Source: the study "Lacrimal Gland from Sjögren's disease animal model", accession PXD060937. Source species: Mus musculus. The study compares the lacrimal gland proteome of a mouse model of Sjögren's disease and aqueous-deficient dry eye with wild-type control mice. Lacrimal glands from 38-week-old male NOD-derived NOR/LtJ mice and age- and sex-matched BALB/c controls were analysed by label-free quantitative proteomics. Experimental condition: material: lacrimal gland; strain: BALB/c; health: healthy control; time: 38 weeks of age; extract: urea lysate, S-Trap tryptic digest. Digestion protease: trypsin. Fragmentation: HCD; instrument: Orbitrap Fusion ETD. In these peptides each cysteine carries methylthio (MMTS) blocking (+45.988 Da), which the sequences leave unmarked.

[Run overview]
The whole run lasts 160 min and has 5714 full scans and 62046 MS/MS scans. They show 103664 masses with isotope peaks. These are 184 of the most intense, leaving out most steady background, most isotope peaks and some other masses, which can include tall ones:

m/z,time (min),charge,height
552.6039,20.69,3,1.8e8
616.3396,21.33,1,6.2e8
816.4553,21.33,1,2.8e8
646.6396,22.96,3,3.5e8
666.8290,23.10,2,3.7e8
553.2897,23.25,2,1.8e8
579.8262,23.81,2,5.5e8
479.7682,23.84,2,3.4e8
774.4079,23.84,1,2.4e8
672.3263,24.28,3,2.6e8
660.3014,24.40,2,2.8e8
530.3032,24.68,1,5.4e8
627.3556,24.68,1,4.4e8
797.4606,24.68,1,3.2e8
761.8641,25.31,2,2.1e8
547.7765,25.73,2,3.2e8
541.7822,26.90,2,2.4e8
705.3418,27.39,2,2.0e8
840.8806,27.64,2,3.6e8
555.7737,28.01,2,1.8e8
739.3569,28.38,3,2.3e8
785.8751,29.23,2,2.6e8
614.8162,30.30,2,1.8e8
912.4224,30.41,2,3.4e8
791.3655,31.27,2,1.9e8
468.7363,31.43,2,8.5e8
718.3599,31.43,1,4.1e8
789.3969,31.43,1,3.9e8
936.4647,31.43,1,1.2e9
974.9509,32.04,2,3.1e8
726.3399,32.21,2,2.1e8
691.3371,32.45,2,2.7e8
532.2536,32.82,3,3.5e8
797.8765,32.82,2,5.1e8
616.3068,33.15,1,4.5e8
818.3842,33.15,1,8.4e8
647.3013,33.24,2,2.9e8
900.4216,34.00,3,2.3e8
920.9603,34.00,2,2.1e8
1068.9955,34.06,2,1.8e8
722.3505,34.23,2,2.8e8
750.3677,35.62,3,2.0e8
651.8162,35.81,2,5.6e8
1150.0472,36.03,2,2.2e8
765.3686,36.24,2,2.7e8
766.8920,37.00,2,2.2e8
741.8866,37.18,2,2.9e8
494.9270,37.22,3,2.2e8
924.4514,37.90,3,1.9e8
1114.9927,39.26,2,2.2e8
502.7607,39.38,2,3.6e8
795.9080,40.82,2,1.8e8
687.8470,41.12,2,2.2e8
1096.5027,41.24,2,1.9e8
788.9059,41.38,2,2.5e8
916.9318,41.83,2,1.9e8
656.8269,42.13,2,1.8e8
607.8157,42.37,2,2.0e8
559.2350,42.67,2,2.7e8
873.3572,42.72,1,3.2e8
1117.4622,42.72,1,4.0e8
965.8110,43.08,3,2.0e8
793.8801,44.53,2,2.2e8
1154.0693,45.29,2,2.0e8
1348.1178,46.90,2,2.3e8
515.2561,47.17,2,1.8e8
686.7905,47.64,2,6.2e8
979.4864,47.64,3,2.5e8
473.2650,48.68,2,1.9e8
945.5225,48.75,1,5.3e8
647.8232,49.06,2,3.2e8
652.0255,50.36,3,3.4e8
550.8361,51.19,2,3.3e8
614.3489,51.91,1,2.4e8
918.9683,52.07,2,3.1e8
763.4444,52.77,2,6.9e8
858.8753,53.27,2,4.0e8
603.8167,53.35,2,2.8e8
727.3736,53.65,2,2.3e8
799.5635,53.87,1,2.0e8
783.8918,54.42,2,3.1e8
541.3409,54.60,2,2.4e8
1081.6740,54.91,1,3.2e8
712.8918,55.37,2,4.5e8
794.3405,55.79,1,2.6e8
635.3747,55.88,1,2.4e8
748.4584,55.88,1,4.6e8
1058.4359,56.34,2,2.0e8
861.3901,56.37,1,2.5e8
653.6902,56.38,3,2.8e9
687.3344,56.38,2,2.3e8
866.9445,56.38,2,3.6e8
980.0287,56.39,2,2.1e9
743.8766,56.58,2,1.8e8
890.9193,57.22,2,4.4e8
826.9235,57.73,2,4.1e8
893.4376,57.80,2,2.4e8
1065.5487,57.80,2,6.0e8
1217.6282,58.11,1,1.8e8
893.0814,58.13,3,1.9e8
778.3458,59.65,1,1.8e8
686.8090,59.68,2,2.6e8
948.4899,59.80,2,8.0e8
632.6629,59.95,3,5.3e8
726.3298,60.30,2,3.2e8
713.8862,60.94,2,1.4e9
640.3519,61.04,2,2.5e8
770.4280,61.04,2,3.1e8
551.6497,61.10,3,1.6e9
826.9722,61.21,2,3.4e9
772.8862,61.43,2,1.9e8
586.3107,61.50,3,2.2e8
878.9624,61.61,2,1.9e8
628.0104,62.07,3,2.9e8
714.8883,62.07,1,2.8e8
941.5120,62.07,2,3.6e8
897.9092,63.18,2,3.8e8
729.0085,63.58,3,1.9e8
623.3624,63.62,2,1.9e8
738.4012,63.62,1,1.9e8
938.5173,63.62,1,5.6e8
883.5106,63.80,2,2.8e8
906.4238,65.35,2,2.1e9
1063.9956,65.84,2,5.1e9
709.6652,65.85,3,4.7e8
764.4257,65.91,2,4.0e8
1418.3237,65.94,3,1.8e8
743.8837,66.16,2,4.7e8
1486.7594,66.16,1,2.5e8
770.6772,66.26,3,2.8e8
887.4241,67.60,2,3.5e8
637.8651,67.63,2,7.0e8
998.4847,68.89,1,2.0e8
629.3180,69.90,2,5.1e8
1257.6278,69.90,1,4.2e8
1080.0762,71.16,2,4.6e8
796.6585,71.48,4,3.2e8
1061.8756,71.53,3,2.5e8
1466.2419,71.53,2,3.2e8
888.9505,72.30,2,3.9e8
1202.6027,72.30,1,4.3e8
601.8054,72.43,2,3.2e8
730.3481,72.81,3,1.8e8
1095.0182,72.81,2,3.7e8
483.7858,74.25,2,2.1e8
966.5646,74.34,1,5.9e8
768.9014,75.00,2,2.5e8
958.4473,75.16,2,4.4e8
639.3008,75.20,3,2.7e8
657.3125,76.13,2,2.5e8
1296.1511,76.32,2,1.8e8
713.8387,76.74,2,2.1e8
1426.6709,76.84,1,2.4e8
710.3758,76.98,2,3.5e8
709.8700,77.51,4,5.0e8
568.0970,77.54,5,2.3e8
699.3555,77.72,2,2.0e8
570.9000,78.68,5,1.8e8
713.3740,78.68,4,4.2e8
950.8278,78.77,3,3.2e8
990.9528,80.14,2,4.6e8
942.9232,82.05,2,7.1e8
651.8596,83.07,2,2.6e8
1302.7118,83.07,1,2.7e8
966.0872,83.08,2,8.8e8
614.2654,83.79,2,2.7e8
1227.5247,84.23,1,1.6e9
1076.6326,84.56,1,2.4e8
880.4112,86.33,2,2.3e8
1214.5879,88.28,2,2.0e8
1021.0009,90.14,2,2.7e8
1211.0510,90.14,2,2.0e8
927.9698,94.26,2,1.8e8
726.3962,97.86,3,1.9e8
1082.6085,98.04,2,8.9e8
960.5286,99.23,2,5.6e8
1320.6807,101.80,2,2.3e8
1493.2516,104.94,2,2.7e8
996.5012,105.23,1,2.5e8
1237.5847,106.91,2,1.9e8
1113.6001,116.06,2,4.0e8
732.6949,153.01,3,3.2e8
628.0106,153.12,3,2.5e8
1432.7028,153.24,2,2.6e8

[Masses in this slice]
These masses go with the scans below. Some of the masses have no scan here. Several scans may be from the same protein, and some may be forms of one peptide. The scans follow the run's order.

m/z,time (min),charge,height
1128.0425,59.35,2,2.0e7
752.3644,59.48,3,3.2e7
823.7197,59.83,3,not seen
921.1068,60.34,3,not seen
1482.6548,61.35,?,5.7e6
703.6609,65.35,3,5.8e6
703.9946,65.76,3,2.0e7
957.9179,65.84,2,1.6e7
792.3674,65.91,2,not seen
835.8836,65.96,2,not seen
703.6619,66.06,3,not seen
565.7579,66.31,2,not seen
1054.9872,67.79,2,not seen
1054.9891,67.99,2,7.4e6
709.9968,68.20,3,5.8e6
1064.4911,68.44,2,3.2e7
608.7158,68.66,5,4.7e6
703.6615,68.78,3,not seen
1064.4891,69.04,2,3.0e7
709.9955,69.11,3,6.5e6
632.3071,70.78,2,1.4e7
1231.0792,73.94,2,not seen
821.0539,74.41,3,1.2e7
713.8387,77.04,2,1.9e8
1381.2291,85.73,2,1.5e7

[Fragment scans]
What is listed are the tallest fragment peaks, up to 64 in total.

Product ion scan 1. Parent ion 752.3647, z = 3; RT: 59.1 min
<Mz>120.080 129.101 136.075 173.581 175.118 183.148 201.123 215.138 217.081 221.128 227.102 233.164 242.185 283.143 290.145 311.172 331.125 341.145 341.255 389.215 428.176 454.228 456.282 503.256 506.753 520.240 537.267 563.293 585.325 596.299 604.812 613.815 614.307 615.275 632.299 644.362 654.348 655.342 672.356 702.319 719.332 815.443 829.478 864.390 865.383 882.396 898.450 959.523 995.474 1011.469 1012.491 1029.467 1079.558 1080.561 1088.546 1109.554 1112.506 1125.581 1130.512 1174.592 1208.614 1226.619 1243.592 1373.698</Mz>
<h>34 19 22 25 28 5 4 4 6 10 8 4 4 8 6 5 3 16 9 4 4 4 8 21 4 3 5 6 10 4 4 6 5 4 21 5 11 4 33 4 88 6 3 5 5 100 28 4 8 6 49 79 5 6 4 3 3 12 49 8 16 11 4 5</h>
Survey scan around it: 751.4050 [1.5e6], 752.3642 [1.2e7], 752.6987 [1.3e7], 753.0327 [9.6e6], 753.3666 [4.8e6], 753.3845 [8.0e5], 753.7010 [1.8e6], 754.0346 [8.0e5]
Interpretation: KLVDESPENLTFYSENVDR
Certainty: confident
Other candidates: none in contention
From: Odorant-binding protein 1a (Obp1a, Q9D3H2)
Fragment matches:
| m/z | ion |
|---|---|
| 120.080 | imm. F |
| 136.075 | imm. Y |
| 175.118 | y1 |
| 215.138 | LT internal |
| 217.081 | ES internal |
| 227.102 | PE internal |
| 242.185 | b2 |
| 290.145 | y2 |
| 331.125 | SEN internal |
| 341.145 | PEN internal |
| 341.255 | b3 |
| 389.215 | y3 |
| 428.176 | SPEN internal |
| 454.228 | PENL internal |
| 456.282 | b4 |
| 503.256 | y4 |
| 506.753 | b9(2+) |
| 563.293 | b10(2+) |
| 585.325 | b5 |
| 604.812 | b11-H2O(2+) |
| 613.815 | b11(2+) |
| 615.275 | y5-NH3 |
| 632.299 | y5 |
| 644.362 | a6 |
| 654.348 | b6-H2O |
| 672.356 | b6 |
| 719.332 | y6 |
| 864.390 | y7-H2O |
| 882.396 | y7 |
| 898.450 | b8 |
| 995.474 | b9-NH3 |
| 1012.491 | b9 |
| 1029.467 | y8 |
| 1112.506 | y9-H2O |
| 1125.581 | b10 |
| 1130.512 | y9 |
| 1208.614 | b11-H2O |
| 1226.619 | b11 |
| 1243.592 | y10 |
| 1373.698 | b12 |

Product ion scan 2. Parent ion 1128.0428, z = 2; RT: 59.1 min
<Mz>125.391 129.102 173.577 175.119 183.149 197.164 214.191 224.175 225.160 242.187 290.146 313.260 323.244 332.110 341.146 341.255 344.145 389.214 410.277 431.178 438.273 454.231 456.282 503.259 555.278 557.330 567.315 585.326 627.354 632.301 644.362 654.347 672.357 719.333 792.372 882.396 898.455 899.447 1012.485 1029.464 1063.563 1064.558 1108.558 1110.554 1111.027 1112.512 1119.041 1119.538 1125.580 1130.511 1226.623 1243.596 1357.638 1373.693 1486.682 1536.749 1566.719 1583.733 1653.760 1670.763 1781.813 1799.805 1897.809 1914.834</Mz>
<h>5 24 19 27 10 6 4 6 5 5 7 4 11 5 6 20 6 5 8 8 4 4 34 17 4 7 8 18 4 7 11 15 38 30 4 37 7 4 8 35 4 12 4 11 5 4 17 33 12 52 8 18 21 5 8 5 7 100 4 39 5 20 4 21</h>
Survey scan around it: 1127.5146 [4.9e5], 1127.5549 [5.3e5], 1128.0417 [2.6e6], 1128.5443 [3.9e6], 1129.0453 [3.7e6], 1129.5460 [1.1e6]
Same neutral mass as scan 1, in a different charge state and at about the same time. Recurring here: that scan's y3, y4, y5, y6, y7, y8, y9 and y10.
Interpretation: KLVDESPENLTFYSENVDR
Certainty: confident
Other candidates: none in contention
From: Odorant-binding protein 1a (Obp1a, Q9D3H2)
Fragment matches:
| m/z | ion |
|---|---|
| 175.119 | y1 |
| 214.191 | a2 |
| 224.175 | b2-H2O |
| 225.160 | b2-NH3 |
| 242.187 | b2 |
| 290.146 | y2 |
| 313.260 | a3 |
| 323.244 | b3-H2O |
| 332.110 | DES internal |
| 341.146 | PEN internal |
| 341.255 | b3 |
| 344.145 | VDE internal |
| 389.214 | y3 |
| 431.178 | VDES internal |
| 438.273 | b4-H2O |
| 454.231 | PENL internal |
| 456.282 | b4 |
| 503.259 | y4 |
| 555.278 | PENLT internal |
| 557.330 | a5 |
| 567.315 | b5-H2O |
| 585.326 | b5 |
| 632.301 | y5 |
| 644.362 | a6 |
| 654.347 | b6-H2O |
| 672.357 | b6 |
| 719.333 | y6 |
| 792.372 | y13(2+) |
| 882.396 | y7 |
| 898.455 | b8 |
| 1029.464 | y8 |
| 1108.558 | b10-NH3 |
| 1119.041 | parent-H2O(2+) |
| 1119.538 | parent-NH3(2+) |
| 1125.580 | b10 |
| 1130.511 | y9 |
| 1226.623 | b11 |
| 1243.596 | y10 |
| 1357.638 | y11 |
| 1373.693 | b12 |
| 1486.682 | y12 |
| 1536.749 | b13 |
| 1566.719 | y13-NH3 |
| 1583.733 | y13 |
| 1670.763 | y14 |
| 1781.813 | y15-H2O |
| 1799.805 | y15 |
| 1897.809 | y16-NH3 |
| 1914.834 | y16 |

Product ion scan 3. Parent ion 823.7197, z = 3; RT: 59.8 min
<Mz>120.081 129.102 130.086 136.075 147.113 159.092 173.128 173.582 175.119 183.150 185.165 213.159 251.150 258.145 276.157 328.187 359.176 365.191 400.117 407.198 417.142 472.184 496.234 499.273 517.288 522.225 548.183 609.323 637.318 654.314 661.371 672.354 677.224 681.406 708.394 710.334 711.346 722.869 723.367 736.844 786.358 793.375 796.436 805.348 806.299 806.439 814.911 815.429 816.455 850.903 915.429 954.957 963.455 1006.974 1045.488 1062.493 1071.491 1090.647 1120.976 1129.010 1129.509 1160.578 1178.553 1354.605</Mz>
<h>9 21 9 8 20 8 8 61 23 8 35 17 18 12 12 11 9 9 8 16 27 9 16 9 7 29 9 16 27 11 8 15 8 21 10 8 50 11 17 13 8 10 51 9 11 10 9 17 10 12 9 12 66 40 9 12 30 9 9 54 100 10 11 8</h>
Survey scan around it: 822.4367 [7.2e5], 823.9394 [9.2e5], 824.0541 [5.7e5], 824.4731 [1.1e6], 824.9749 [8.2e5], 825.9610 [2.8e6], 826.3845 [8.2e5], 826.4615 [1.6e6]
Interpretation: LVDESPENLTFYSENVDRADR
Certainty: fairly confident
Other candidates: none in contention
From: Odorant-binding protein 1a (Obp1a, Q9D3H2)
Fragment matches:
| m/z | ion |
|---|---|
| 120.081 | imm. F |
| 136.075 | imm. Y |
| 175.119 | y1 |
| 185.165 | a2 |
| 213.159 | b2 |
| 328.187 | b3 |
| 499.273 | y4-H2O |
| 517.288 | y4 |
| 736.844 | y12(2+) |
| 793.375 | y13(2+) |
| 954.957 | y16-NH3(2+) |
| 963.455 | y16(2+) |
| 1006.974 | y17(2+) |
| 1062.493 | y18-H2O(2+) |
| 1071.491 | y18(2+) |
| 1129.010 | y19(2+) |
| 1129.509 | y19(2+) 13C |
| 1178.553 | y20(2+) |
| 1354.605 | y11-NH3 |

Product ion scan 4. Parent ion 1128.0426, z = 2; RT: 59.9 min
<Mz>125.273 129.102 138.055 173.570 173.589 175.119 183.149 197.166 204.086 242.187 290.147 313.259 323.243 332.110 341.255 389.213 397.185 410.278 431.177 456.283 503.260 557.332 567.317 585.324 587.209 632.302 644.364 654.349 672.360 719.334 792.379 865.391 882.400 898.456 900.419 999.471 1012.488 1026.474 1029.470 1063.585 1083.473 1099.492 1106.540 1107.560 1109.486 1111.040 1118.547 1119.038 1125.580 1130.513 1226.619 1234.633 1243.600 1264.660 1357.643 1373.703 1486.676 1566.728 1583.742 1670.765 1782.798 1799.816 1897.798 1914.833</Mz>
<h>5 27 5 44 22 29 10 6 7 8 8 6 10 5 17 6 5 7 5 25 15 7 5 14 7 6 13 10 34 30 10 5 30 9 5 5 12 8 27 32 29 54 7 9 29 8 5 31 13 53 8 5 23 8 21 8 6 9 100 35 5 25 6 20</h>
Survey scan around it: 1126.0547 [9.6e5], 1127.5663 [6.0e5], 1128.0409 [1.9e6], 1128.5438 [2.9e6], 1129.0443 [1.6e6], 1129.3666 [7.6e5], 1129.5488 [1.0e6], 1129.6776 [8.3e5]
Same precursor as scan 2. The peaks in common include scan 2's y10, y11, y12, y13, y13(2+), y14, y15 and y16.
Interpretation: KLVDESPENLTFYSENVDR
Certainty: confident
Other candidates: none in contention
From: Odorant-binding protein 1a (Obp1a, Q9D3H2)
Fragment matches:
| m/z | ion |
|---|---|
| 175.119 | y1 |
| 242.187 | b2 |
| 290.147 | y2 |
| 313.259 | a3 |
| 323.243 | b3-H2O |
| 332.110 | DES internal |
| 341.255 | b3 |
| 389.213 | y3 |
| 431.177 | VDES internal |
| 456.283 | b4 |
| 503.260 | y4 |
| 557.332 | a5 |
| 567.317 | b5-H2O |
| 585.324 | b5 |
| 632.302 | y5 |
| 644.364 | a6 |
| 654.349 | b6-H2O |
| 672.360 | b6 |
| 719.334 | y6 |
| 792.379 | y13(2+) |
| 882.400 | y7 |
| 898.456 | b8 |
| 900.419 | y15(2+) |
| 1012.488 | b9 |
| 1029.470 | y8 |
| 1107.560 | b10-H2O |
| 1119.038 | parent-H2O(2+) |
| 1125.580 | b10 |
| 1130.513 | y9 |
| 1226.619 | b11 |
| 1243.600 | y10 |
| 1357.643 | y11 |
| 1373.703 | b12 |
| 1486.676 | y12 |
| 1566.728 | y13-NH3 |
| 1583.742 | y13 |
| 1670.765 | y14 |
| 1782.798 | y15-NH3 |
| 1799.816 | y15 |
| 1897.798 | y16-NH3 |
| 1914.833 | y16 |

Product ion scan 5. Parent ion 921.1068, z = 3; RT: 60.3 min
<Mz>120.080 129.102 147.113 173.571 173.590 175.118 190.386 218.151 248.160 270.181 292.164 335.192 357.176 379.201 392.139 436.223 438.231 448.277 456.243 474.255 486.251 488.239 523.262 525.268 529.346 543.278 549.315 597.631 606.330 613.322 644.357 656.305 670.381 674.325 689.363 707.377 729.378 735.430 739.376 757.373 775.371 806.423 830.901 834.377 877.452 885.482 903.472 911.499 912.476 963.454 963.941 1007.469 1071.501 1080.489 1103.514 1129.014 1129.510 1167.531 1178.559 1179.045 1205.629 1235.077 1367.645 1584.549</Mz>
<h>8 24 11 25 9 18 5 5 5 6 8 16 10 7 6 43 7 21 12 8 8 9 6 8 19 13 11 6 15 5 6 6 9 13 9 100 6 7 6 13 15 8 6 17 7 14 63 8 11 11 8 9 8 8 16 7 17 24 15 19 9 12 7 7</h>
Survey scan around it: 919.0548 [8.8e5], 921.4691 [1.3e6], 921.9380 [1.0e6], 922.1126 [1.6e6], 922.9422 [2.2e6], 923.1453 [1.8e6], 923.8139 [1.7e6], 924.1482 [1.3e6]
Interpretation: YKLVDESPENLTFYSENVDRADR at M+1
Certainty: fairly confident
Other candidates: none in contention
From: Odorant-binding protein 1a (Obp1a, Q9D3H2)
Fragment matches:
| m/z | ion |
|---|---|
| 120.080 | imm. F |
| 175.118 | y1 |
| 292.164 | b2 |
| 963.454 | y16(2+) |
| 1071.501 | y18(2+) |
| 1129.014 | y19(2+) |
| 1129.510 | y19(2+) 13C |
| 1178.559 | y20(2+) |
| 1235.077 | y21(2+) |

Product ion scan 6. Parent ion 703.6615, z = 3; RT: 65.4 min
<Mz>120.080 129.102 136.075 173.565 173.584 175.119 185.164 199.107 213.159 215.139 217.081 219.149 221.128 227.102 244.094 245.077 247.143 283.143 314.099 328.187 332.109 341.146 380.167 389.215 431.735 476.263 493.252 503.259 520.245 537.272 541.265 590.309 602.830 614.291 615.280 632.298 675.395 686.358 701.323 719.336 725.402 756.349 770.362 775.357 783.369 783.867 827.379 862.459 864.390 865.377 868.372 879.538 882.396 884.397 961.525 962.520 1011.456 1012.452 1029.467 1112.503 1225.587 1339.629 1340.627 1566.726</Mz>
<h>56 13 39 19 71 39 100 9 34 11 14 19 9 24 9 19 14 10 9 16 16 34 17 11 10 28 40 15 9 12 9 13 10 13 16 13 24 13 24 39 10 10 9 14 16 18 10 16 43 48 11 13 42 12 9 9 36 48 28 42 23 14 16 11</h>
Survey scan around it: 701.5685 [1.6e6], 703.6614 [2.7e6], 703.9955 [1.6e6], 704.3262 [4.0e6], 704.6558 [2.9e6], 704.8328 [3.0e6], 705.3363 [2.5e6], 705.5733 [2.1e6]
Against scan 4, the neutral mass is about 146.11 Da lighter. The peaks in common include scan 4's y1, y3, y4, y5, y6, y7 and y8.
Interpretation: LVDESPENLT(-18.01)FYSENVDR
Certainty: tentative
Other candidates: LVDESPENLTFYS(-18.01)ENVDR - doubtful
Too few site-determining ions to place the modification firmly.
From: Odorant-binding protein 1a (Obp1a, Q9D3H2), if the peptide is right
Fragment matches (top candidate):
| m/z | ion |
|---|---|
| 120.080 | imm. F |
| 136.075 | imm. Y |
| 175.119 | y1 |
| 185.164 | a2 |
| 199.107 | PE-CO internal |
| 213.159 | b2 |
| 217.081 | ES internal |
| 227.102 | PE internal |
| 244.094 | EN internal |
| 245.077 | DE internal |
| 314.099 | DES-H2O internal |
| 328.187 | b3 |
| 332.109 | DES internal |
| 341.146 | PEN internal |
| 389.215 | y3 |
| 503.259 | y4 |
| 614.291 | y5-H2O |
| 615.280 | y5-NH3 |
| 632.298 | y5 |
| 701.323 | y6-H2O |
| 719.336 | y6 |
| 770.362 | b7 |
| 783.369 | y13(2+) |
| 783.867 | y13(2+) 13C |
| 864.390 | y7-H2O |
| 865.377 | y7-NH3 |
| 882.396 | y7 |
| 884.397 | b8 |
| 1011.456 | y8-H2O |
| 1012.452 | y8-NH3 |
| 1029.467 | y8 |
| 1112.503 | y9 |
| 1225.587 | y10 |
| 1339.629 | y11 |
| 1340.627 | y11 13C |

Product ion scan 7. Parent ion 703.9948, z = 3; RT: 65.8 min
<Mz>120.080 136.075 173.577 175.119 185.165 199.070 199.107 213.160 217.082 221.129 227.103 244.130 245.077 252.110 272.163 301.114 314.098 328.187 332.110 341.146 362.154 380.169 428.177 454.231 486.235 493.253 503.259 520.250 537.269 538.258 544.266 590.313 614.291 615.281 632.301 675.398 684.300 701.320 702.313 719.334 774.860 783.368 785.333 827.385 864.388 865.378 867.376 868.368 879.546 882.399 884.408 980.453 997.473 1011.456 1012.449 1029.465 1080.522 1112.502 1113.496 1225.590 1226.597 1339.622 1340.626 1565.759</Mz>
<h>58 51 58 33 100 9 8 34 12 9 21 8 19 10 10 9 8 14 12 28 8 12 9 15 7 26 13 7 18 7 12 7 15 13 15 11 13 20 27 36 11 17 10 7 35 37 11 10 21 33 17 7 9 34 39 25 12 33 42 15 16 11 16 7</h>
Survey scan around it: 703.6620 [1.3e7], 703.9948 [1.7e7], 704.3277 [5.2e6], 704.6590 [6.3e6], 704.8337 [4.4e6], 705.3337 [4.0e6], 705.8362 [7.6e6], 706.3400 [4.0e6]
Interpretation: no peptide assigned

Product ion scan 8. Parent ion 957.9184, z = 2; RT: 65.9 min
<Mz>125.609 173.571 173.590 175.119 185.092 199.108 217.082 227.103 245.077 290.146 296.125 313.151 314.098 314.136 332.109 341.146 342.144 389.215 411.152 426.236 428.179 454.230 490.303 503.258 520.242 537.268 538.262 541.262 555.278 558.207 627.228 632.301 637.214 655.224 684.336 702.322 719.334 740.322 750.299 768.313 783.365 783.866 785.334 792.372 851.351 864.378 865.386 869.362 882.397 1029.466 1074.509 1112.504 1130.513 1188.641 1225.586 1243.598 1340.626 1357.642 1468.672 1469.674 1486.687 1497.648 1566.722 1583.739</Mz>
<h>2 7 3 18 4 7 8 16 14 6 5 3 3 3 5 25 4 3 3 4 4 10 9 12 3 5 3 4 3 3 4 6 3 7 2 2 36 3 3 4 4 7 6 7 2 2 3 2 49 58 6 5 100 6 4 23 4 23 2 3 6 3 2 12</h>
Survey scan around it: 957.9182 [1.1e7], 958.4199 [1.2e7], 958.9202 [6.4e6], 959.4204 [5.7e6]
Compared with scan 4, this peptide measures about 340.25 Da lighter. The peaks in common include scan 4's y7, y8, y9, y10, y11, y12, y13 and y13(2+). Moved by the same mass: that scan's b5 to 245.077 (b2 here), b6 to 332.109 (b3 here), b8 to 558.207 (b5 here), b10 to 785.334 (b7 here).
Interpretation: DESPENLTFYSENVDR
Certainty: confident
Other candidates: none in contention
From: Odorant-binding protein 1a (Obp1a, Q9D3H2)
Fragment matches:
| m/z | ion |
|---|---|
| 175.119 | y1 |
| 185.092 | SP internal |
| 199.108 | PE-CO internal |
| 217.082 | a2 |
| 227.103 | PE internal |
| 245.077 | b2 |
| 290.146 | y2 |
| 296.125 | ESP-H2O internal |
| 314.098 | b3-H2O |
| 314.136 | ESP internal |
| 332.109 | b3 |
| 341.146 | PEN internal |
| 389.215 | y3 |
| 411.152 | b4-H2O |
| 428.179 | SPEN internal |
| 454.230 | PENL internal |
| 503.258 | y4 |
| 555.278 | PENLT internal |
| 558.207 | b5 |
| 632.301 | y5 |
| 655.224 | b6-NH3 |
| 719.334 | y6 |
| 768.313 | b7-NH3 |
| 783.365 | y13-H2O(2+) |
| 783.866 | y13-NH3(2+) |
| 785.334 | b7 |
| 792.372 | y13(2+) |
| 869.362 | b8-NH3 |
| 882.397 | y7 |
| 1029.466 | y8 |
| 1112.504 | y9-H2O |
| 1130.513 | y9 |
| 1225.586 | y10-H2O |
| 1243.598 | y10 |
| 1340.626 | y11-NH3 |
| 1357.642 | y11 |
| 1468.672 | y12-H2O |
| 1469.674 | y12-H2O 13C |
| 1486.687 | y12 |
| 1566.722 | y13-NH3 |
| 1583.739 | y13 |

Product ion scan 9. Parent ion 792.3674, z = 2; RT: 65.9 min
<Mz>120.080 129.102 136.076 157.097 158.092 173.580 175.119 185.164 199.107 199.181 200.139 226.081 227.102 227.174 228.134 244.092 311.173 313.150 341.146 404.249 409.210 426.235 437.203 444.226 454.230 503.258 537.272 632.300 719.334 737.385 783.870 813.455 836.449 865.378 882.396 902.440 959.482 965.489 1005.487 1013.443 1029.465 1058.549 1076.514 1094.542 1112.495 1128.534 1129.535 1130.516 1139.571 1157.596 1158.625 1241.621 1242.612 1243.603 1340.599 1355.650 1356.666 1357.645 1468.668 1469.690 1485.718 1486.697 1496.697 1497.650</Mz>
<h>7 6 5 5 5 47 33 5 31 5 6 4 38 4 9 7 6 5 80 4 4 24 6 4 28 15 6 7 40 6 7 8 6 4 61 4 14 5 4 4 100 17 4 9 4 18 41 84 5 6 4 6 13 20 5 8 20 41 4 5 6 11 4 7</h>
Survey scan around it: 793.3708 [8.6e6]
Against scan 8, this peptide measures about 331.10 Da lighter. The peaks in common include scan 8's y5, y6, y7, y8, y9, y10, y11 and y12. Moved by the same mass: scan 8's b5 to 227.102 (b2 here), b7 to 454.230 (b4 here).
Interpretation: PENLTFYSENVDR
Certainty: confident
Other candidates: none in contention
From: Odorant-binding protein 1a (Obp1a, Q9D3H2)
Fragment matches:
| m/z | ion |
|---|---|
| 120.080 | imm. F |
| 136.076 | imm. Y |
| 158.092 | y1-NH3 |
| 175.119 | y1 |
| 199.107 | a2 |
| 200.139 | NL-CO internal |
| 226.081 | EN-H2O internal |
| 227.102 | b2 |
| 228.134 | NL internal |
| 244.092 | EN internal |
| 313.150 | a3 |
| 341.146 | b3 |
| 426.235 | a4 |
| 437.203 | b4-NH3 |
| 454.230 | b4 |
| 503.258 | y4 |
| 537.272 | b5-H2O |
| 632.300 | y5 |
| 719.334 | y6 |
| 865.378 | y7-NH3 |
| 882.396 | y7 |
| 1029.465 | y8 |
| 1112.495 | y9-H2O |
| 1130.516 | y9 |
| 1243.603 | y10 |
| 1340.599 | y11-NH3 |
| 1357.645 | y11 |
| 1468.668 | y12-H2O |
| 1486.697 | y12 |

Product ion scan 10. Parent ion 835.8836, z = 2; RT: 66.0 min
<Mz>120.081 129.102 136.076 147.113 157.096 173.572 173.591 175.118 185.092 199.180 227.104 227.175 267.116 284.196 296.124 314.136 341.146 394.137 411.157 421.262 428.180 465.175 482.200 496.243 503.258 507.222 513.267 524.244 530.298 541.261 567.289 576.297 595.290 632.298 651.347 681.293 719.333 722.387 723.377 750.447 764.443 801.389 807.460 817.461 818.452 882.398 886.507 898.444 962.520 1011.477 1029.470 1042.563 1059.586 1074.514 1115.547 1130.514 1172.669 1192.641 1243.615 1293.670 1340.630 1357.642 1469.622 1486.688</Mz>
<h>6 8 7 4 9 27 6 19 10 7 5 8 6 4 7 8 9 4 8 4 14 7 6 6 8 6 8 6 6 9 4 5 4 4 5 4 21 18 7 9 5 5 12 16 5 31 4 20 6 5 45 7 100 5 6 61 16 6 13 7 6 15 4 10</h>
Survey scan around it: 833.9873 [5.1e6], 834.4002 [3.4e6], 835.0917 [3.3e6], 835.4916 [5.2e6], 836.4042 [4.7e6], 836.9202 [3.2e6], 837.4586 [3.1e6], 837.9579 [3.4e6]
Compared with scan 9, the neutral mass is about 87.03 Da heavier. Shared peaks include that scan's y5, y6, y7, y8, y9, y10, y11 and y12. Shifted by that mass: scan 9's b2 to 314.136 (b3 here), b3 to 428.180 (b4 here), b4 to 541.261 (b5 here).
Interpretation: SPENLTFYSENVDR
Certainty: confident
Other candidates: none in contention
From: Odorant-binding protein 1a (Obp1a, Q9D3H2)
Fragment matches:
| m/z | ion |
|---|---|
| 120.081 | imm. F |
| 136.076 | imm. Y |
| 157.096 | a2 |
| 175.118 | y1 |
| 185.092 | b2 |
| 227.104 | PE internal |
| 296.124 | b3-H2O |
| 314.136 | b3 |
| 341.146 | PEN internal |
| 411.157 | b4-NH3 |
| 428.180 | b4 |
| 503.258 | y4 |
| 513.267 | a5 |
| 524.244 | b5-NH3 |
| 541.261 | b5 |
| 632.298 | y5 |
| 719.333 | y6 |
| 882.398 | y7 |
| 1029.470 | y8 |
| 1130.514 | y9 |
| 1243.615 | y10 |
| 1340.630 | y11-NH3 |
| 1357.642 | y11 |
| 1486.688 | y12 |

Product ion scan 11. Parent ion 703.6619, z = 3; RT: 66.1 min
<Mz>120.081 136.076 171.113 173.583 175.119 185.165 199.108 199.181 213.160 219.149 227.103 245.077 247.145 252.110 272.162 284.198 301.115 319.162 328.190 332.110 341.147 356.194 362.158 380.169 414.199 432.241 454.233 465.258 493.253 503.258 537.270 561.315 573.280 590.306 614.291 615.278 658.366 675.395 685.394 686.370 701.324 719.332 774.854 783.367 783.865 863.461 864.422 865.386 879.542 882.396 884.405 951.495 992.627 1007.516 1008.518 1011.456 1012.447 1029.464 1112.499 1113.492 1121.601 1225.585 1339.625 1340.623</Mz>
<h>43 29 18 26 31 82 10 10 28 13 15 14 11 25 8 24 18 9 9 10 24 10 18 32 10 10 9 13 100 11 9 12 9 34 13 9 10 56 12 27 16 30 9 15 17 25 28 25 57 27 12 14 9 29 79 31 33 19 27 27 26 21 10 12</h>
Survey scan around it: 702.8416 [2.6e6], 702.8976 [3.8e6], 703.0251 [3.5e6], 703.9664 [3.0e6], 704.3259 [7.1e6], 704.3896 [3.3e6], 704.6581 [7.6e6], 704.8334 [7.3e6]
Relative to scan 4, the neutral mass is about 146.11 Da lighter. Shared peaks include that scan's y1, y4, y6, y7 and y8.
Interpretation: LVDESPENLT(-18.01)FYSENVDR
Certainty: fairly confident
Other candidates: none in contention
From: Odorant-binding protein 1a (Obp1a, Q9D3H2)
Fragment matches:
| m/z | ion |
|---|---|
| 120.081 | imm. F |
| 136.076 | imm. Y |
| 175.119 | y1 |
| 185.165 | a2 |
| 213.160 | b2 |
| 328.190 | b3 |
| 332.110 | DES internal |
| 341.147 | PEN internal |
| 454.233 | PENL internal |
| 503.258 | y4 |
| 537.270 | PENLT(-18.01) internal |
| 614.291 | y5-H2O |
| 615.278 | y5-NH3 |
| 701.324 | y6-H2O |
| 719.332 | y6 |
| 774.854 | y13-NH3(2+) |
| 783.367 | y13(2+) |
| 783.865 | y13(2+) 13C |
| 882.396 | y7 |
| 884.405 | b8 |
| 1011.456 | y8-H2O |
| 1012.447 | y8-NH3 |
| 1029.464 | y8 |
| 1112.499 | y9 |
| 1113.492 | y9 13C |
| 1225.585 | y10 |
| 1339.625 | y11 |
| 1340.623 | y11 13C |

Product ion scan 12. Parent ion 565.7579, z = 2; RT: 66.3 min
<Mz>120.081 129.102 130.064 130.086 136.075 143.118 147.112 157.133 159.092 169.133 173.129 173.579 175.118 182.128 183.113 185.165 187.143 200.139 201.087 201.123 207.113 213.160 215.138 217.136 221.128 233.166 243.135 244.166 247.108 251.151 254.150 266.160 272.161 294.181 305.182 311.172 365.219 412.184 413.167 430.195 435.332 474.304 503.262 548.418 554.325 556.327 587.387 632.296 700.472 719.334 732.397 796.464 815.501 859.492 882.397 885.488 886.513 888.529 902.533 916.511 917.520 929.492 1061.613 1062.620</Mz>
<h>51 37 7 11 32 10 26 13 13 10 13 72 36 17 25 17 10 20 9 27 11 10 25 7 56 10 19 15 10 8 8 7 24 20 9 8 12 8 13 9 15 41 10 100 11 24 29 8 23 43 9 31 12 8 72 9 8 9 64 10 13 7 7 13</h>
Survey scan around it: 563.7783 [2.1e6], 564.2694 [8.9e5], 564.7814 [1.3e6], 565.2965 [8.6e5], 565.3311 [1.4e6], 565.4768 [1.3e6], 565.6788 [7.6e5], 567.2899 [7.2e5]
Relative to scan 9, this peptide measures about 453.22 Da lighter. Shared peaks include scan 9's y1, y4, y5, y6 and y7.
Interpretation: TFYSENVDR
Certainty: confident
Other candidates: none in contention
From: Odorant-binding protein 1a (Obp1a, Q9D3H2)
Fragment matches:
| m/z | ion |
|---|---|
| 120.081 | imm. F |
| 136.075 | imm. Y |
| 175.118 | y1 |
| 221.128 | a2 |
| 412.184 | b3 |
| 430.195 | SENV internal |
| 503.262 | y4 |
| 632.296 | y5 |
| 719.334 | y6 |
| 882.397 | y7 |

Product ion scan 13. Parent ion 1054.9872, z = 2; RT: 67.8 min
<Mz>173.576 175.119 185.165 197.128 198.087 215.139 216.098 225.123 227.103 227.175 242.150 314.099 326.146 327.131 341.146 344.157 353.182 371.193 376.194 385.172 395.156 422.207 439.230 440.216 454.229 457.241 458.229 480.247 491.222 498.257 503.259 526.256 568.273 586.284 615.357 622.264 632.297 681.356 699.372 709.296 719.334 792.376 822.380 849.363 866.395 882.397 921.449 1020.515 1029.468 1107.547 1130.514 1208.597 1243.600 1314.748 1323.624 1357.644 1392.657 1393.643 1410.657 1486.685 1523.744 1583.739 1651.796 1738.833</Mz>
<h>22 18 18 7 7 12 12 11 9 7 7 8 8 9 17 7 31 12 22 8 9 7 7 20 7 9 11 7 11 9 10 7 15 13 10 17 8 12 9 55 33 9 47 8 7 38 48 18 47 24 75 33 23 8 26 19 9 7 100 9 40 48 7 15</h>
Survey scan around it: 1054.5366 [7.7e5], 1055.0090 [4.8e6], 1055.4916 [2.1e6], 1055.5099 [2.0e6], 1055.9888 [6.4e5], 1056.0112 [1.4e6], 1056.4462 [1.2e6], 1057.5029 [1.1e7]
Interpretation: LVDES(-18.01)PENLTFYSENVDR
Certainty: doubtful
Other candidates: LVD(-18.01)ESPENLTFYSENVDR - doubtful; LVDE(-18.01)SPENLTFYSENVDR - doubtful
Too few site-determining ions to place the modification firmly.
From: Odorant-binding protein 1a (Obp1a, Q9D3H2)
Fragment matches (top candidate):
| m/z | ion |
|---|---|
| 175.119 | y1 |
| 185.165 | a2 |
| 314.099 | DES(-18.01) internal |
| 341.146 | PEN internal |
| 454.229 | PENL internal |
| 458.229 | ENLT internal |
| 498.257 | a5 |
| 503.259 | y4 |
| 526.256 | b5 |
| 632.297 | y5 |
| 719.334 | y6 |
| 792.376 | y13(2+) |
| 849.363 | b8-NH3 |
| 866.395 | b8 |
| 882.397 | y7 |
| 1029.468 | y8 |
| 1130.514 | y9 |
| 1243.600 | y10 |
| 1357.644 | y11 |
| 1486.685 | y12 |
| 1583.739 | y13 |

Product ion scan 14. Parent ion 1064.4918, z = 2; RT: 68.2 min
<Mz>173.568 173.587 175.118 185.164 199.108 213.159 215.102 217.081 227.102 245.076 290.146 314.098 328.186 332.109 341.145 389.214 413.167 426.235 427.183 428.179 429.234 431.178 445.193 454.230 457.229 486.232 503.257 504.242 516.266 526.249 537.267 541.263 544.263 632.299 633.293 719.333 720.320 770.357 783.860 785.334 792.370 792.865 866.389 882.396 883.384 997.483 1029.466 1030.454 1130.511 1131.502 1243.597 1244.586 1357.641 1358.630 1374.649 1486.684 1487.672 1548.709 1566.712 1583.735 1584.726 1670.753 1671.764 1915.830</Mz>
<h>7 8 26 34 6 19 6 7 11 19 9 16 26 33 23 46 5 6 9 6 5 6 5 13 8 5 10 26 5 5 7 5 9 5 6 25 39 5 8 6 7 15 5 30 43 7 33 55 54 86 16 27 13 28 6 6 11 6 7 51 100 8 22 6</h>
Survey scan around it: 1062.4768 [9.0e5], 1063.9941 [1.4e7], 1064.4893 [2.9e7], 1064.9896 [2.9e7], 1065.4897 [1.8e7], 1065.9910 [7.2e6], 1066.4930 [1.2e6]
Compared with scan 11, this peptide measures about 19.01 Da heavier. Shared peaks include that scan's b2, b3 and y1. Moved by the same mass, divided by the ion's charge: that scan's y9 to 1131.502, y10 to 1244.586, y11 to 1358.630, y13(2+) to 792.865.
Interpretation: LVDESPENLTFYSEN(+0.98)VDR
Certainty: confident
Other candidates: none in contention
From: Odorant-binding protein 1a (Obp1a, Q9D3H2)
Fragment matches:
| m/z | ion |
|---|---|
| 175.118 | y1 |
| 185.164 | a2 |
| 199.108 | PE-CO internal |
| 213.159 | b2 |
| 215.102 | VD internal |
| 217.081 | ES internal |
| 227.102 | PE internal |
| 245.076 | DE internal |
| 290.146 | y2 |
| 314.098 | DES-H2O internal |
| 328.186 | b3 |
| 332.109 | DES internal |
| 341.145 | PEN internal |
| 389.214 | y3 |
| 428.179 | SPEN internal |
| 429.234 | a4 |
| 431.178 | VDES internal |
| 454.230 | PENL internal |
| 457.229 | b4 |
| 486.232 | y4-H2O |
| 504.242 | y4 |
| 516.266 | a5 |
| 526.249 | b5-H2O |
| 544.263 | b5 |
| 633.293 | y5 |
| 720.320 | y6 |
| 770.357 | b7 |
| 783.860 | y13-H2O(2+) |
| 792.865 | y13(2+) |
| 866.389 | b8-H2O |
| 883.384 | y7 |
| 997.483 | b9 |
| 1030.454 | y8 |
| 1131.502 | y9 |
| 1244.586 | y10 |
| 1358.630 | y11 |
| 1487.672 | y12 |
| 1566.712 | y13-H2O |
| 1584.726 | y13 |
| 1671.764 | y14 |
| 1915.830 | y16 |

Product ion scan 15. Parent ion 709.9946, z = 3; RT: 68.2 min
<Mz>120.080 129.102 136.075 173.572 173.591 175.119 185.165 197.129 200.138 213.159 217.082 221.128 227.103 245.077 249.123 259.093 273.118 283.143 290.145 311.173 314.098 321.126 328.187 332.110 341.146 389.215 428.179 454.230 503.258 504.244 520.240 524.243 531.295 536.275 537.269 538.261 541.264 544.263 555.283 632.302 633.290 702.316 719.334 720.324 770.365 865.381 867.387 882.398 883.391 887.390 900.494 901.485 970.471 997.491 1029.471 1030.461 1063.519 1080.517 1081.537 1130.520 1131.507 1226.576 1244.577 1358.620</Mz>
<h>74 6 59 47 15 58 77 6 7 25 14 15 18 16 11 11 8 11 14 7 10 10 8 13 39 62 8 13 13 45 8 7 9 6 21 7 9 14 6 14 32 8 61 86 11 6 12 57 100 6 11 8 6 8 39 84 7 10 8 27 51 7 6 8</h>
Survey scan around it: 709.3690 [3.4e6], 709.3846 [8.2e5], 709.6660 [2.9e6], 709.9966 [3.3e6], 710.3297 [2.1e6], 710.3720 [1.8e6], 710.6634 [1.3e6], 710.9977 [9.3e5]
Same neutral mass as scan 14, in a different charge state and at about the same time. The peaks in common include that scan's y4, y5, y6, y7, y8, y9, y10 and y11.
Interpretation: LVDESPENLTFYSEN(+0.98)VDR
Certainty: leaning
Other candidates: LVDESPEN(+0.98)LTFYSENVDR - doubtful
Too few site-determining ions to place the modification firmly.
From: Odorant-binding protein 1a (Obp1a, Q9D3H2)
Fragment matches (top candidate):
| m/z | ion |
|---|---|
| 120.080 | imm. F |
| 136.075 | imm. Y |
| 175.119 | y1 |
| 185.165 | a2 |
| 213.159 | b2 |
| 217.082 | ES internal |
| 221.128 | TF-CO internal |
| 227.103 | PE internal |
| 245.077 | DE internal |
| 249.123 | TF internal |
| 273.118 | y2-NH3 |
| 290.145 | y2 |
| 314.098 | DES-H2O internal |
| 328.187 | b3 |
| 332.110 | DES internal |
| 341.146 | PEN internal |
| 389.215 | y3 |
| 428.179 | SPEN internal |
| 454.230 | PENL internal |
| 504.244 | y4 |
| 544.263 | b5 |
| 555.283 | PENLT internal |
| 633.290 | y5 |
| 702.316 | y6-H2O |
| 720.324 | y6 |
| 770.365 | b7 |
| 865.381 | y7-H2O |
| 867.387 | b8-NH3 |
| 883.391 | y7 |
| 997.491 | b9 |
| 1030.461 | y8 |
| 1080.517 | b10-H2O |
| 1131.507 | y9 |
| 1226.576 | y10-H2O |
| 1244.577 | y10 |
| 1358.620 | y11 |

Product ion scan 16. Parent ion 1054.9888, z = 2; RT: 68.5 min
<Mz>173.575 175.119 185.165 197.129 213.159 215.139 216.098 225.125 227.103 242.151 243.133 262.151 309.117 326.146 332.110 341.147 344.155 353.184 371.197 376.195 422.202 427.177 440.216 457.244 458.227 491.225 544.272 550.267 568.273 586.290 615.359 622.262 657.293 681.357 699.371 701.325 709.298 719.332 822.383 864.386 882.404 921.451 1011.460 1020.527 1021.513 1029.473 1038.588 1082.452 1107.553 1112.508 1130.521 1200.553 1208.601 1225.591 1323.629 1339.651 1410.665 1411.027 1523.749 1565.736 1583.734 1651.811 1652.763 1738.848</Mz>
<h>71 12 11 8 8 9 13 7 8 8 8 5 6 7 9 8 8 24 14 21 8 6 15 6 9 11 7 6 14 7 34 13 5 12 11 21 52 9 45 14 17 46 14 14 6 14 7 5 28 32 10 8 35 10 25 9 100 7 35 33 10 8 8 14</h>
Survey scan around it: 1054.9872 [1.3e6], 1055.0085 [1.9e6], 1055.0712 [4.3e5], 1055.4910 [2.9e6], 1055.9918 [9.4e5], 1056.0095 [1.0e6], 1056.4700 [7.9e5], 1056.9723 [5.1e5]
Interpretation: no reliable match

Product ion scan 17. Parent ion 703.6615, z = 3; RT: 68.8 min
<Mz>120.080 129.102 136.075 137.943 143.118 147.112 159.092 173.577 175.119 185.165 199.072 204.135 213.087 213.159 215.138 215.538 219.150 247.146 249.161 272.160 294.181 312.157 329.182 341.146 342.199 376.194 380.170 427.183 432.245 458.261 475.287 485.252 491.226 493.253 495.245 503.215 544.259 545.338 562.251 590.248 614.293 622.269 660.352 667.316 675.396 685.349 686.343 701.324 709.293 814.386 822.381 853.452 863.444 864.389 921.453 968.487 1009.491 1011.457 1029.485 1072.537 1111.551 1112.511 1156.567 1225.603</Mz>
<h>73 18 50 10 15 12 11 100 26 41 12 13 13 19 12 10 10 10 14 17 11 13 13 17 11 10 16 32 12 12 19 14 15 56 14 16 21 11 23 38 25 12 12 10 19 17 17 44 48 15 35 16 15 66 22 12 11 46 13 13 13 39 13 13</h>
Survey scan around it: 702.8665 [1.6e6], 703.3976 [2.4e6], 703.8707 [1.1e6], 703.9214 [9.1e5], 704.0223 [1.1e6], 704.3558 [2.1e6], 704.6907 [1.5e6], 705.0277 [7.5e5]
The same precursor as scan 11, but 3 min later. A modification may sit on another residue here, which would move the fragments between the two sites. Recurring here: that scan's b2, y1, y9 and y10.
Interpretation: LVDESPENLTFYSENVD(-18.01)R
Certainty: fairly confident
Other candidates: none in contention
From: Odorant-binding protein 1a (Obp1a, Q9D3H2)
Fragment matches:
| m/z | ion |
|---|---|
| 120.080 | imm. F |
| 136.075 | imm. Y |
| 175.119 | y1 |
| 185.165 | a2 |
| 213.159 | b2 |
| 329.182 | NLT internal |
| 341.146 | PEN internal |
| 485.252 | y4 |
| 544.259 | b5 |
| 614.293 | y5 |
| 701.324 | y6 |
| 864.389 | y7 |
| 1011.457 | y8 |
| 1112.511 | y9 |
| 1225.603 | y10 |

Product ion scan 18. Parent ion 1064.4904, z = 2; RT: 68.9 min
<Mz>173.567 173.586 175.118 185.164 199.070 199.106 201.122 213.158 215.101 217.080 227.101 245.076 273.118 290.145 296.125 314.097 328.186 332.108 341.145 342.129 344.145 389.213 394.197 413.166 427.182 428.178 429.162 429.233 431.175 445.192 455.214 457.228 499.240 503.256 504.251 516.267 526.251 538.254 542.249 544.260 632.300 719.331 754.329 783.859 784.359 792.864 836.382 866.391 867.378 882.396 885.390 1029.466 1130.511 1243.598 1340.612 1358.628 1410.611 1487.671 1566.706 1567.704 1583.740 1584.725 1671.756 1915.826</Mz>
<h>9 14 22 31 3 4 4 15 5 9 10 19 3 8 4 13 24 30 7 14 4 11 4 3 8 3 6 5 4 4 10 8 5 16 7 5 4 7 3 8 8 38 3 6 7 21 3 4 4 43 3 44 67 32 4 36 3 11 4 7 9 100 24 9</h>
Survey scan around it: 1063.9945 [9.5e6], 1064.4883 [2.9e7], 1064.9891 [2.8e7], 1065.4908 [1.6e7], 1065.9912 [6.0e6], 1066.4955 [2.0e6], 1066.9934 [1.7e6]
The same precursor as scan 14. A modification may sit on another residue here, which would move the fragments between the two sites. Recurring here: scan 14's y2, y3, y11, y12, y13, y13(2+), y14 and y16.
Interpretation: LVDESPEN(+0.98)LTFYSENVDR
Certainty: confident
Other candidates: none in contention
From: Odorant-binding protein 1a (Obp1a, Q9D3H2)
Fragment matches:
| m/z | ion |
|---|---|
| 175.118 | y1 |
| 185.164 | a2 |
| 199.070 | ES-H2O internal |
| 199.106 | PE-CO internal |
| 213.158 | b2 |
| 215.101 | VD internal |
| 217.080 | ES internal |
| 227.101 | PE internal |
| 245.076 | DE internal |
| 273.118 | y2-NH3 |
| 290.145 | y2 |
| 314.097 | DES-H2O internal |
| 328.186 | b3 |
| 332.108 | DES internal |
| 342.129 | PEN(+0.98) internal |
| 344.145 | VDE internal |
| 389.213 | y3 |
| 429.162 | DESP internal |
| 429.233 | a4 |
| 431.175 | VDES internal |
| 455.214 | PEN(+0.98)L internal |
| 457.228 | b4 |
| 503.256 | y4 |
| 516.267 | a5 |
| 526.251 | b5-H2O |
| 544.260 | b5 |
| 632.300 | y5 |
| 719.331 | y6 |
| 783.859 | y13-H2O(2+) |
| 784.359 | y13-NH3(2+) |
| 792.864 | y13(2+) |
| 836.382 | y14(2+) |
| 867.378 | b8-H2O |
| 882.396 | y7 |
| 885.390 | b8 |
| 1029.466 | y8 |
| 1130.511 | y9 |
| 1243.598 | y10 |
| 1340.612 | y11-H2O |
| 1358.628 | y11 |
| 1487.671 | y12 |
| 1566.706 | y13-H2O |
| 1567.704 | y13-NH3 |
| 1584.725 | y13 |
| 1671.756 | y14 |
| 1915.826 | y16 |

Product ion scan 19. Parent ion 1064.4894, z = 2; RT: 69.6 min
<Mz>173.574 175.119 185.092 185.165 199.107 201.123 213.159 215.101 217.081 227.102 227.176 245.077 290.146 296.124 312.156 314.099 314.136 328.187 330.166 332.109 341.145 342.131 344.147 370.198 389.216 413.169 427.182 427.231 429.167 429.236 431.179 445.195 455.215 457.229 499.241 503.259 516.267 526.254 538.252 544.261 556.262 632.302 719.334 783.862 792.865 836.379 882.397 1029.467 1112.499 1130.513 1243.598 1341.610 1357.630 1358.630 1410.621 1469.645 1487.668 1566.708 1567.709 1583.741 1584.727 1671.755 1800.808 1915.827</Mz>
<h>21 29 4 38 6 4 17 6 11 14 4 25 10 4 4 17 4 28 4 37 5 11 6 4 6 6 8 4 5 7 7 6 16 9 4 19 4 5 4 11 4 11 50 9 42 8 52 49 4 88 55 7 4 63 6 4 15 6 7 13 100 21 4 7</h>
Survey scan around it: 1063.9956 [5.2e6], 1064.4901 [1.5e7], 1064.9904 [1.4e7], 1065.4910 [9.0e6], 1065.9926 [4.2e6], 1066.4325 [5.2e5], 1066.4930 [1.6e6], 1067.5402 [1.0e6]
Same precursor as scan 18. Shared peaks include that scan's y10, y11, y12, y13, y13(2+), y14, y14(2+) and y16.
Interpretation: LVDESPEN(+0.98)LTFYSENVDR
Certainty: confident
Other candidates: none in contention
From: Odorant-binding protein 1a (Obp1a, Q9D3H2)
Fragment matches:
| m/z | ion |
|---|---|
| 175.119 | y1 |
| 185.092 | SP internal |
| 185.165 | a2 |
| 199.107 | PE-CO internal |
| 213.159 | b2 |
| 215.101 | VD internal |
| 217.081 | ES internal |
| 227.102 | PE internal |
| 245.077 | DE internal |
| 290.146 | y2 |
| 296.124 | ESP-H2O internal |
| 312.156 | N(+0.98)LT-H2O internal |
| 314.099 | DES-H2O internal |
| 314.136 | ESP internal |
| 328.187 | b3 |
| 330.166 | N(+0.98)LT internal |
| 332.109 | DES internal |
| 342.131 | PEN(+0.98) internal |
| 344.147 | VDE internal |
| 389.216 | y3 |
| 429.236 | a4 |
| 431.179 | VDES internal |
| 455.215 | PEN(+0.98)L internal |
| 457.229 | b4 |
| 503.259 | y4 |
| 516.267 | a5 |
| 526.254 | b5-H2O |
| 544.261 | b5 |
| 556.262 | PEN(+0.98)LT internal |
| 632.302 | y5 |
| 719.334 | y6 |
| 783.862 | y13-H2O(2+) |
| 792.865 | y13(2+) |
| 836.379 | y14(2+) |
| 882.397 | y7 |
| 1029.467 | y8 |
| 1112.499 | y9-H2O |
| 1130.513 | y9 |
| 1243.598 | y10 |
| 1341.610 | y11-NH3 |
| 1358.630 | y11 |
| 1469.645 | y12-H2O |
| 1487.668 | y12 |
| 1566.708 | y13-H2O |
| 1567.709 | y13-NH3 |
| 1584.727 | y13 |
| 1671.755 | y14 |
| 1800.808 | y15 |
| 1915.827 | y16 |

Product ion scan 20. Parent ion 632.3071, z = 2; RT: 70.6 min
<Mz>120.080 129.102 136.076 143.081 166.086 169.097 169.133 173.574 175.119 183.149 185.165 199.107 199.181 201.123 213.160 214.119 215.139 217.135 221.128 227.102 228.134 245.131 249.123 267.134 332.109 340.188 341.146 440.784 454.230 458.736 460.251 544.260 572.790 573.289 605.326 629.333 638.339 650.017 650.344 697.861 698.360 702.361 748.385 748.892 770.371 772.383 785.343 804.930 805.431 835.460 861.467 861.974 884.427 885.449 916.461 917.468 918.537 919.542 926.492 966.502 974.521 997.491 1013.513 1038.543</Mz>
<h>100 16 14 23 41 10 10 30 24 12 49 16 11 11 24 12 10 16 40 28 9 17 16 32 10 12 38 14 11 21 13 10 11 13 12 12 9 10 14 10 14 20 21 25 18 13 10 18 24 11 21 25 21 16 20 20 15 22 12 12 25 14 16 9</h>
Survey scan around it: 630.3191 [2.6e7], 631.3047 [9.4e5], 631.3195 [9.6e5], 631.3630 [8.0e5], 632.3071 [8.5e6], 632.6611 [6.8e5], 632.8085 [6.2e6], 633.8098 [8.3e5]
Relative to scan 14, the neutral mass is about 864.37 Da lighter. Recurring here: scan 14's b2, b5 and b9. Moved by the same mass: that scan's y8 to 166.086 (y1 here), y9 to 267.134 (y2 here).
Interpretation: LVDESPENLTF
Certainty: leaning
Other candidates: none in contention
From: Odorant-binding protein 1a (Obp1a, Q9D3H2), if the peptide is right
Fragment matches:
| m/z | ion |
|---|---|
| 120.080 | imm. F |
| 166.086 | y1 |
| 185.165 | a2 |
| 213.160 | b2 |
| 249.123 | y2-H2O |
| 267.134 | y2 |
| 332.109 | DES internal |
| 341.146 | PEN internal |
| 454.230 | PENL internal |
| 544.260 | b5 |
| 997.491 | b9 |

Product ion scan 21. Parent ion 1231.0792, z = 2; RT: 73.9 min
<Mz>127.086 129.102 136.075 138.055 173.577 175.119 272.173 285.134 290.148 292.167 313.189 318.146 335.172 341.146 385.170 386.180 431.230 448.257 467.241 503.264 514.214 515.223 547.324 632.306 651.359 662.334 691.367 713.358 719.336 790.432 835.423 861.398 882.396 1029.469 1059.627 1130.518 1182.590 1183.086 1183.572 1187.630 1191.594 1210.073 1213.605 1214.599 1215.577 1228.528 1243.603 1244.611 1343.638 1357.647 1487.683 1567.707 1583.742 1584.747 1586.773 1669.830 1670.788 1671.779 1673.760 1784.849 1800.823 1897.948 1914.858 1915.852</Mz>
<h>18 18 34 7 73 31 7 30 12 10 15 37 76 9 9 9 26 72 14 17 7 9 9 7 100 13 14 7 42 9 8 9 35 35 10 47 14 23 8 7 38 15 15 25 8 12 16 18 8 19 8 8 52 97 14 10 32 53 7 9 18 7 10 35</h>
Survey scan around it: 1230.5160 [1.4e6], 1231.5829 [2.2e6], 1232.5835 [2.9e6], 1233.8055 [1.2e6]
Relative to scan 1, this peptide measures about 206.07 Da heavier. Recurring here: that scan's y2, y4, y5, y6, y7, y8, y9 and y10. Moved by the same mass: that scan's b2 to 448.257 (b3 here), b3 to 547.324 (b4 here).
Interpretation: (+43.01)-YKLVDESPENLTFYSENVDR
Certainty: leaning
Other candidates: YK(+43.01)LVDESPENLTFYSENVDR - doubtful
Too few site-determining ions to place the modification firmly.
From: Odorant-binding protein 1a (Obp1a, Q9D3H2)
Fragment matches (top candidate):
| m/z | ion |
|---|---|
| 136.075 | imm. Y |
| 175.119 | y1 |
| 290.148 | y2 |
| 318.146 | b2-NH3 |
| 335.172 | b2 |
| 341.146 | PEN internal |
| 431.230 | b3-NH3 |
| 448.257 | b3 |
| 503.264 | y4 |
| 547.324 | b4 |
| 632.306 | y5 |
| 719.336 | y6 |
| 861.398 | b7-NH3 |
| 882.396 | y7 |
| 1029.469 | y8 |
| 1130.518 | y9 |
| 1243.603 | y10 |
| 1244.611 | y10 13C |
| 1357.647 | y11 |
| 1583.742 | y13 |
| 1584.747 | y13 13C |
| 1670.788 | y14 |
| 1671.779 | y14 13C |
| 1914.858 | y16 |

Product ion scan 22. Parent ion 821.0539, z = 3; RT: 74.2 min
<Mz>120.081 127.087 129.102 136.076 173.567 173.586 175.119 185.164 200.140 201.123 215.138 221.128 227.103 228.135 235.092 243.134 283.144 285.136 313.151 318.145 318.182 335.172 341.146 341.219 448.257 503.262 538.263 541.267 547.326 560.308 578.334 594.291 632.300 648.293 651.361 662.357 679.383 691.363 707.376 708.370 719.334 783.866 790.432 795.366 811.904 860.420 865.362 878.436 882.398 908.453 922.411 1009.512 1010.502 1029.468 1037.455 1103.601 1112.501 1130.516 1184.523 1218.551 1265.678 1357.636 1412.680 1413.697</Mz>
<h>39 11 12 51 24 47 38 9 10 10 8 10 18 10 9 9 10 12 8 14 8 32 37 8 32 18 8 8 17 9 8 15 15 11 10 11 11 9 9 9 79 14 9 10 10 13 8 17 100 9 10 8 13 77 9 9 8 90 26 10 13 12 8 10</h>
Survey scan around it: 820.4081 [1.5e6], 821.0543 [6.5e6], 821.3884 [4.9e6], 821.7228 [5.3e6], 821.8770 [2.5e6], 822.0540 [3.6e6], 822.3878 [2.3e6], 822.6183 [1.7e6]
Relative to scan 1, this peptide measures about 206.07 Da heavier. The peaks in common include scan 1's y1, y4, y5, y6, y7, y8 and y9. Shifted by that mass: that scan's b2 to 448.257 (b3 here), b3 to 547.326 (b4 here), b4 to 662.357 (b5 here), b6 to 878.436 (b7 here).
Interpretation: (+43.01)-YKLVDESPENLTFYSENVDR
Certainty: fairly confident
Other candidates: none in contention
From: Odorant-binding protein 1a (Obp1a, Q9D3H2)
Fragment matches:
| m/z | ion |
|---|---|
| 120.081 | imm. F |
| 136.076 | imm. Y |
| 175.119 | y1 |
| 200.140 | NL-CO internal |
| 215.138 | LT internal |
| 227.103 | PE internal |
| 228.135 | NL internal |
| 318.145 | b2-NH3 |
| 335.172 | b2 |
| 341.146 | PEN internal |
| 448.257 | b3 |
| 503.262 | y4 |
| 547.326 | b4 |
| 632.300 | y5 |
| 662.357 | b5 |
| 719.334 | y6 |
| 783.866 | y13-NH3(2+) |
| 860.420 | b7-H2O |
| 865.362 | y7-NH3 |
| 878.436 | b7 |
| 882.398 | y7 |
| 1029.468 | y8 |
| 1112.501 | y9-H2O |
| 1130.516 | y9 |
| 1357.636 | y11 |

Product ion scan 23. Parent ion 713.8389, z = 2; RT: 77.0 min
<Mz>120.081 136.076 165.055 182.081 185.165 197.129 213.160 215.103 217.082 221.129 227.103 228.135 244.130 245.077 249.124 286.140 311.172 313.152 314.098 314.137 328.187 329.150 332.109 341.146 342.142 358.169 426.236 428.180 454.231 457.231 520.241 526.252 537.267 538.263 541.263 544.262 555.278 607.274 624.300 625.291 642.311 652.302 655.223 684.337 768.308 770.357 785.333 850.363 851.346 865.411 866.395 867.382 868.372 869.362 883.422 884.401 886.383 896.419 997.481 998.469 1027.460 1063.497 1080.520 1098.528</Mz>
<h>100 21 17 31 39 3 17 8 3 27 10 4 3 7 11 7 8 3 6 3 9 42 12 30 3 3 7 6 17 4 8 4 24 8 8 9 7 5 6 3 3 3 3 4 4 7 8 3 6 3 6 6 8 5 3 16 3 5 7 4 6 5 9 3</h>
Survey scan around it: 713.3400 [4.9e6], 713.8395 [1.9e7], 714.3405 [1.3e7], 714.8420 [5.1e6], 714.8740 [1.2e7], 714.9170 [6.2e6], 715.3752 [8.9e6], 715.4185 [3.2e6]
Against scan 17, the neutral mass is about 682.30 Da lighter. Recurring here: that scan's b2 and b5. Shifted by that mass: scan 17's y8 to 329.150 (y2 here).
Interpretation: LVDESPENLTFY
Certainty: confident
Other candidates: none in contention
From: Odorant-binding protein 1a (Obp1a, Q9D3H2)
Fragment matches:
| m/z | ion |
|---|---|
| 120.081 | imm. F |
| 136.076 | imm. Y |
| 182.081 | y1 |
| 185.165 | a2 |
| 213.160 | b2 |
| 215.103 | VD internal |
| 217.082 | ES internal |
| 221.129 | TF-CO internal |
| 227.103 | PE internal |
| 228.135 | NL internal |
| 245.077 | DE internal |
| 249.124 | TF internal |
| 314.098 | DES-H2O internal |
| 314.137 | ESP internal |
| 328.187 | b3 |
| 329.150 | y2 |
| 332.109 | DES internal |
| 341.146 | PEN internal |
| 428.180 | SPEN internal |
| 454.231 | PENL internal |
| 457.231 | b4 |
| 526.252 | b5-H2O |
| 544.262 | b5 |
| 555.278 | PENLT internal |
| 770.357 | b7 |
| 865.411 | y7-H2O |
| 866.395 | b8-H2O |
| 867.382 | b8-NH3 |
| 883.422 | y7 |
| 884.401 | b8 |
| 997.481 | b9 |
| 1080.520 | b10-H2O |
| 1098.528 | b10 |

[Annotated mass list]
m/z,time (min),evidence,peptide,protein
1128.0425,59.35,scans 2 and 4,KLVDESPENLTFYSENVDR,Obp1a
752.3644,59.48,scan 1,KLVDESPENLTFYSENVDR,Obp1a
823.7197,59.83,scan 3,LVDESPENLTFYSENVDRADR,Obp1a
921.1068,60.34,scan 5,YKLVDESPENLTFYSENVDRADR at M+1,Obp1a
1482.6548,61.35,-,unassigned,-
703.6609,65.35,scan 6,LVDESPENLT(-18.01)FYSENVDR (uncertain),"Obp1a, if the peptide is right"
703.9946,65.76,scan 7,unassigned,-
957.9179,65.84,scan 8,DESPENLTFYSENVDR,Obp1a
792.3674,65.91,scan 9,PENLTFYSENVDR,Obp1a
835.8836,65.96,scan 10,SPENLTFYSENVDR,Obp1a
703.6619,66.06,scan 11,LVDESPENLT(-18.01)FYSENVDR,Obp1a
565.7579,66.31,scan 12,TFYSENVDR,Obp1a
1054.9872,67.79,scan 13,LVDES(-18.01)PENLTFYSENVDR (site uncertain),Obp1a
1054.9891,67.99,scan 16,unassigned,-
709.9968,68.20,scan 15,LVDESPENLTFYSEN(+0.98)VDR (site uncertain),Obp1a
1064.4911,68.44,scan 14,LVDESPENLTFYSEN(+0.98)VDR,Obp1a
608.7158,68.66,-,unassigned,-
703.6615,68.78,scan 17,LVDESPENLTFYSENVD(-18.01)R,Obp1a
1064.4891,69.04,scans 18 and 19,LVDESPEN(+0.98)LTFYSENVDR,Obp1a
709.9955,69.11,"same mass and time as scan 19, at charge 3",LVDESPEN(+0.98)LTFYSENVDR,Obp1a
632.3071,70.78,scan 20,LVDESPENLTF (uncertain),"Obp1a, if the peptide is right"
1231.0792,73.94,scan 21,(+43.01)-YKLVDESPENLTFYSENVDR (site uncertain),Obp1a
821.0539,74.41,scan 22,(+43.01)-YKLVDESPENLTFYSENVDR,Obp1a
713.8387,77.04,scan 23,LVDESPENLTFY,Obp1a
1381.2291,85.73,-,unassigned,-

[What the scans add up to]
- Scans 1, 2, 3, 4, 5, 8, 9, 10, 11, 12, 13, 14, 15, 17, 18, 19, 21, 22 and 23: 10 peptides of Odorant-binding protein 1a (Obp1a, Q9D3H2). These scans cover residues 95-117 of its 163 residues. Scans 6 and 20 may belong here too.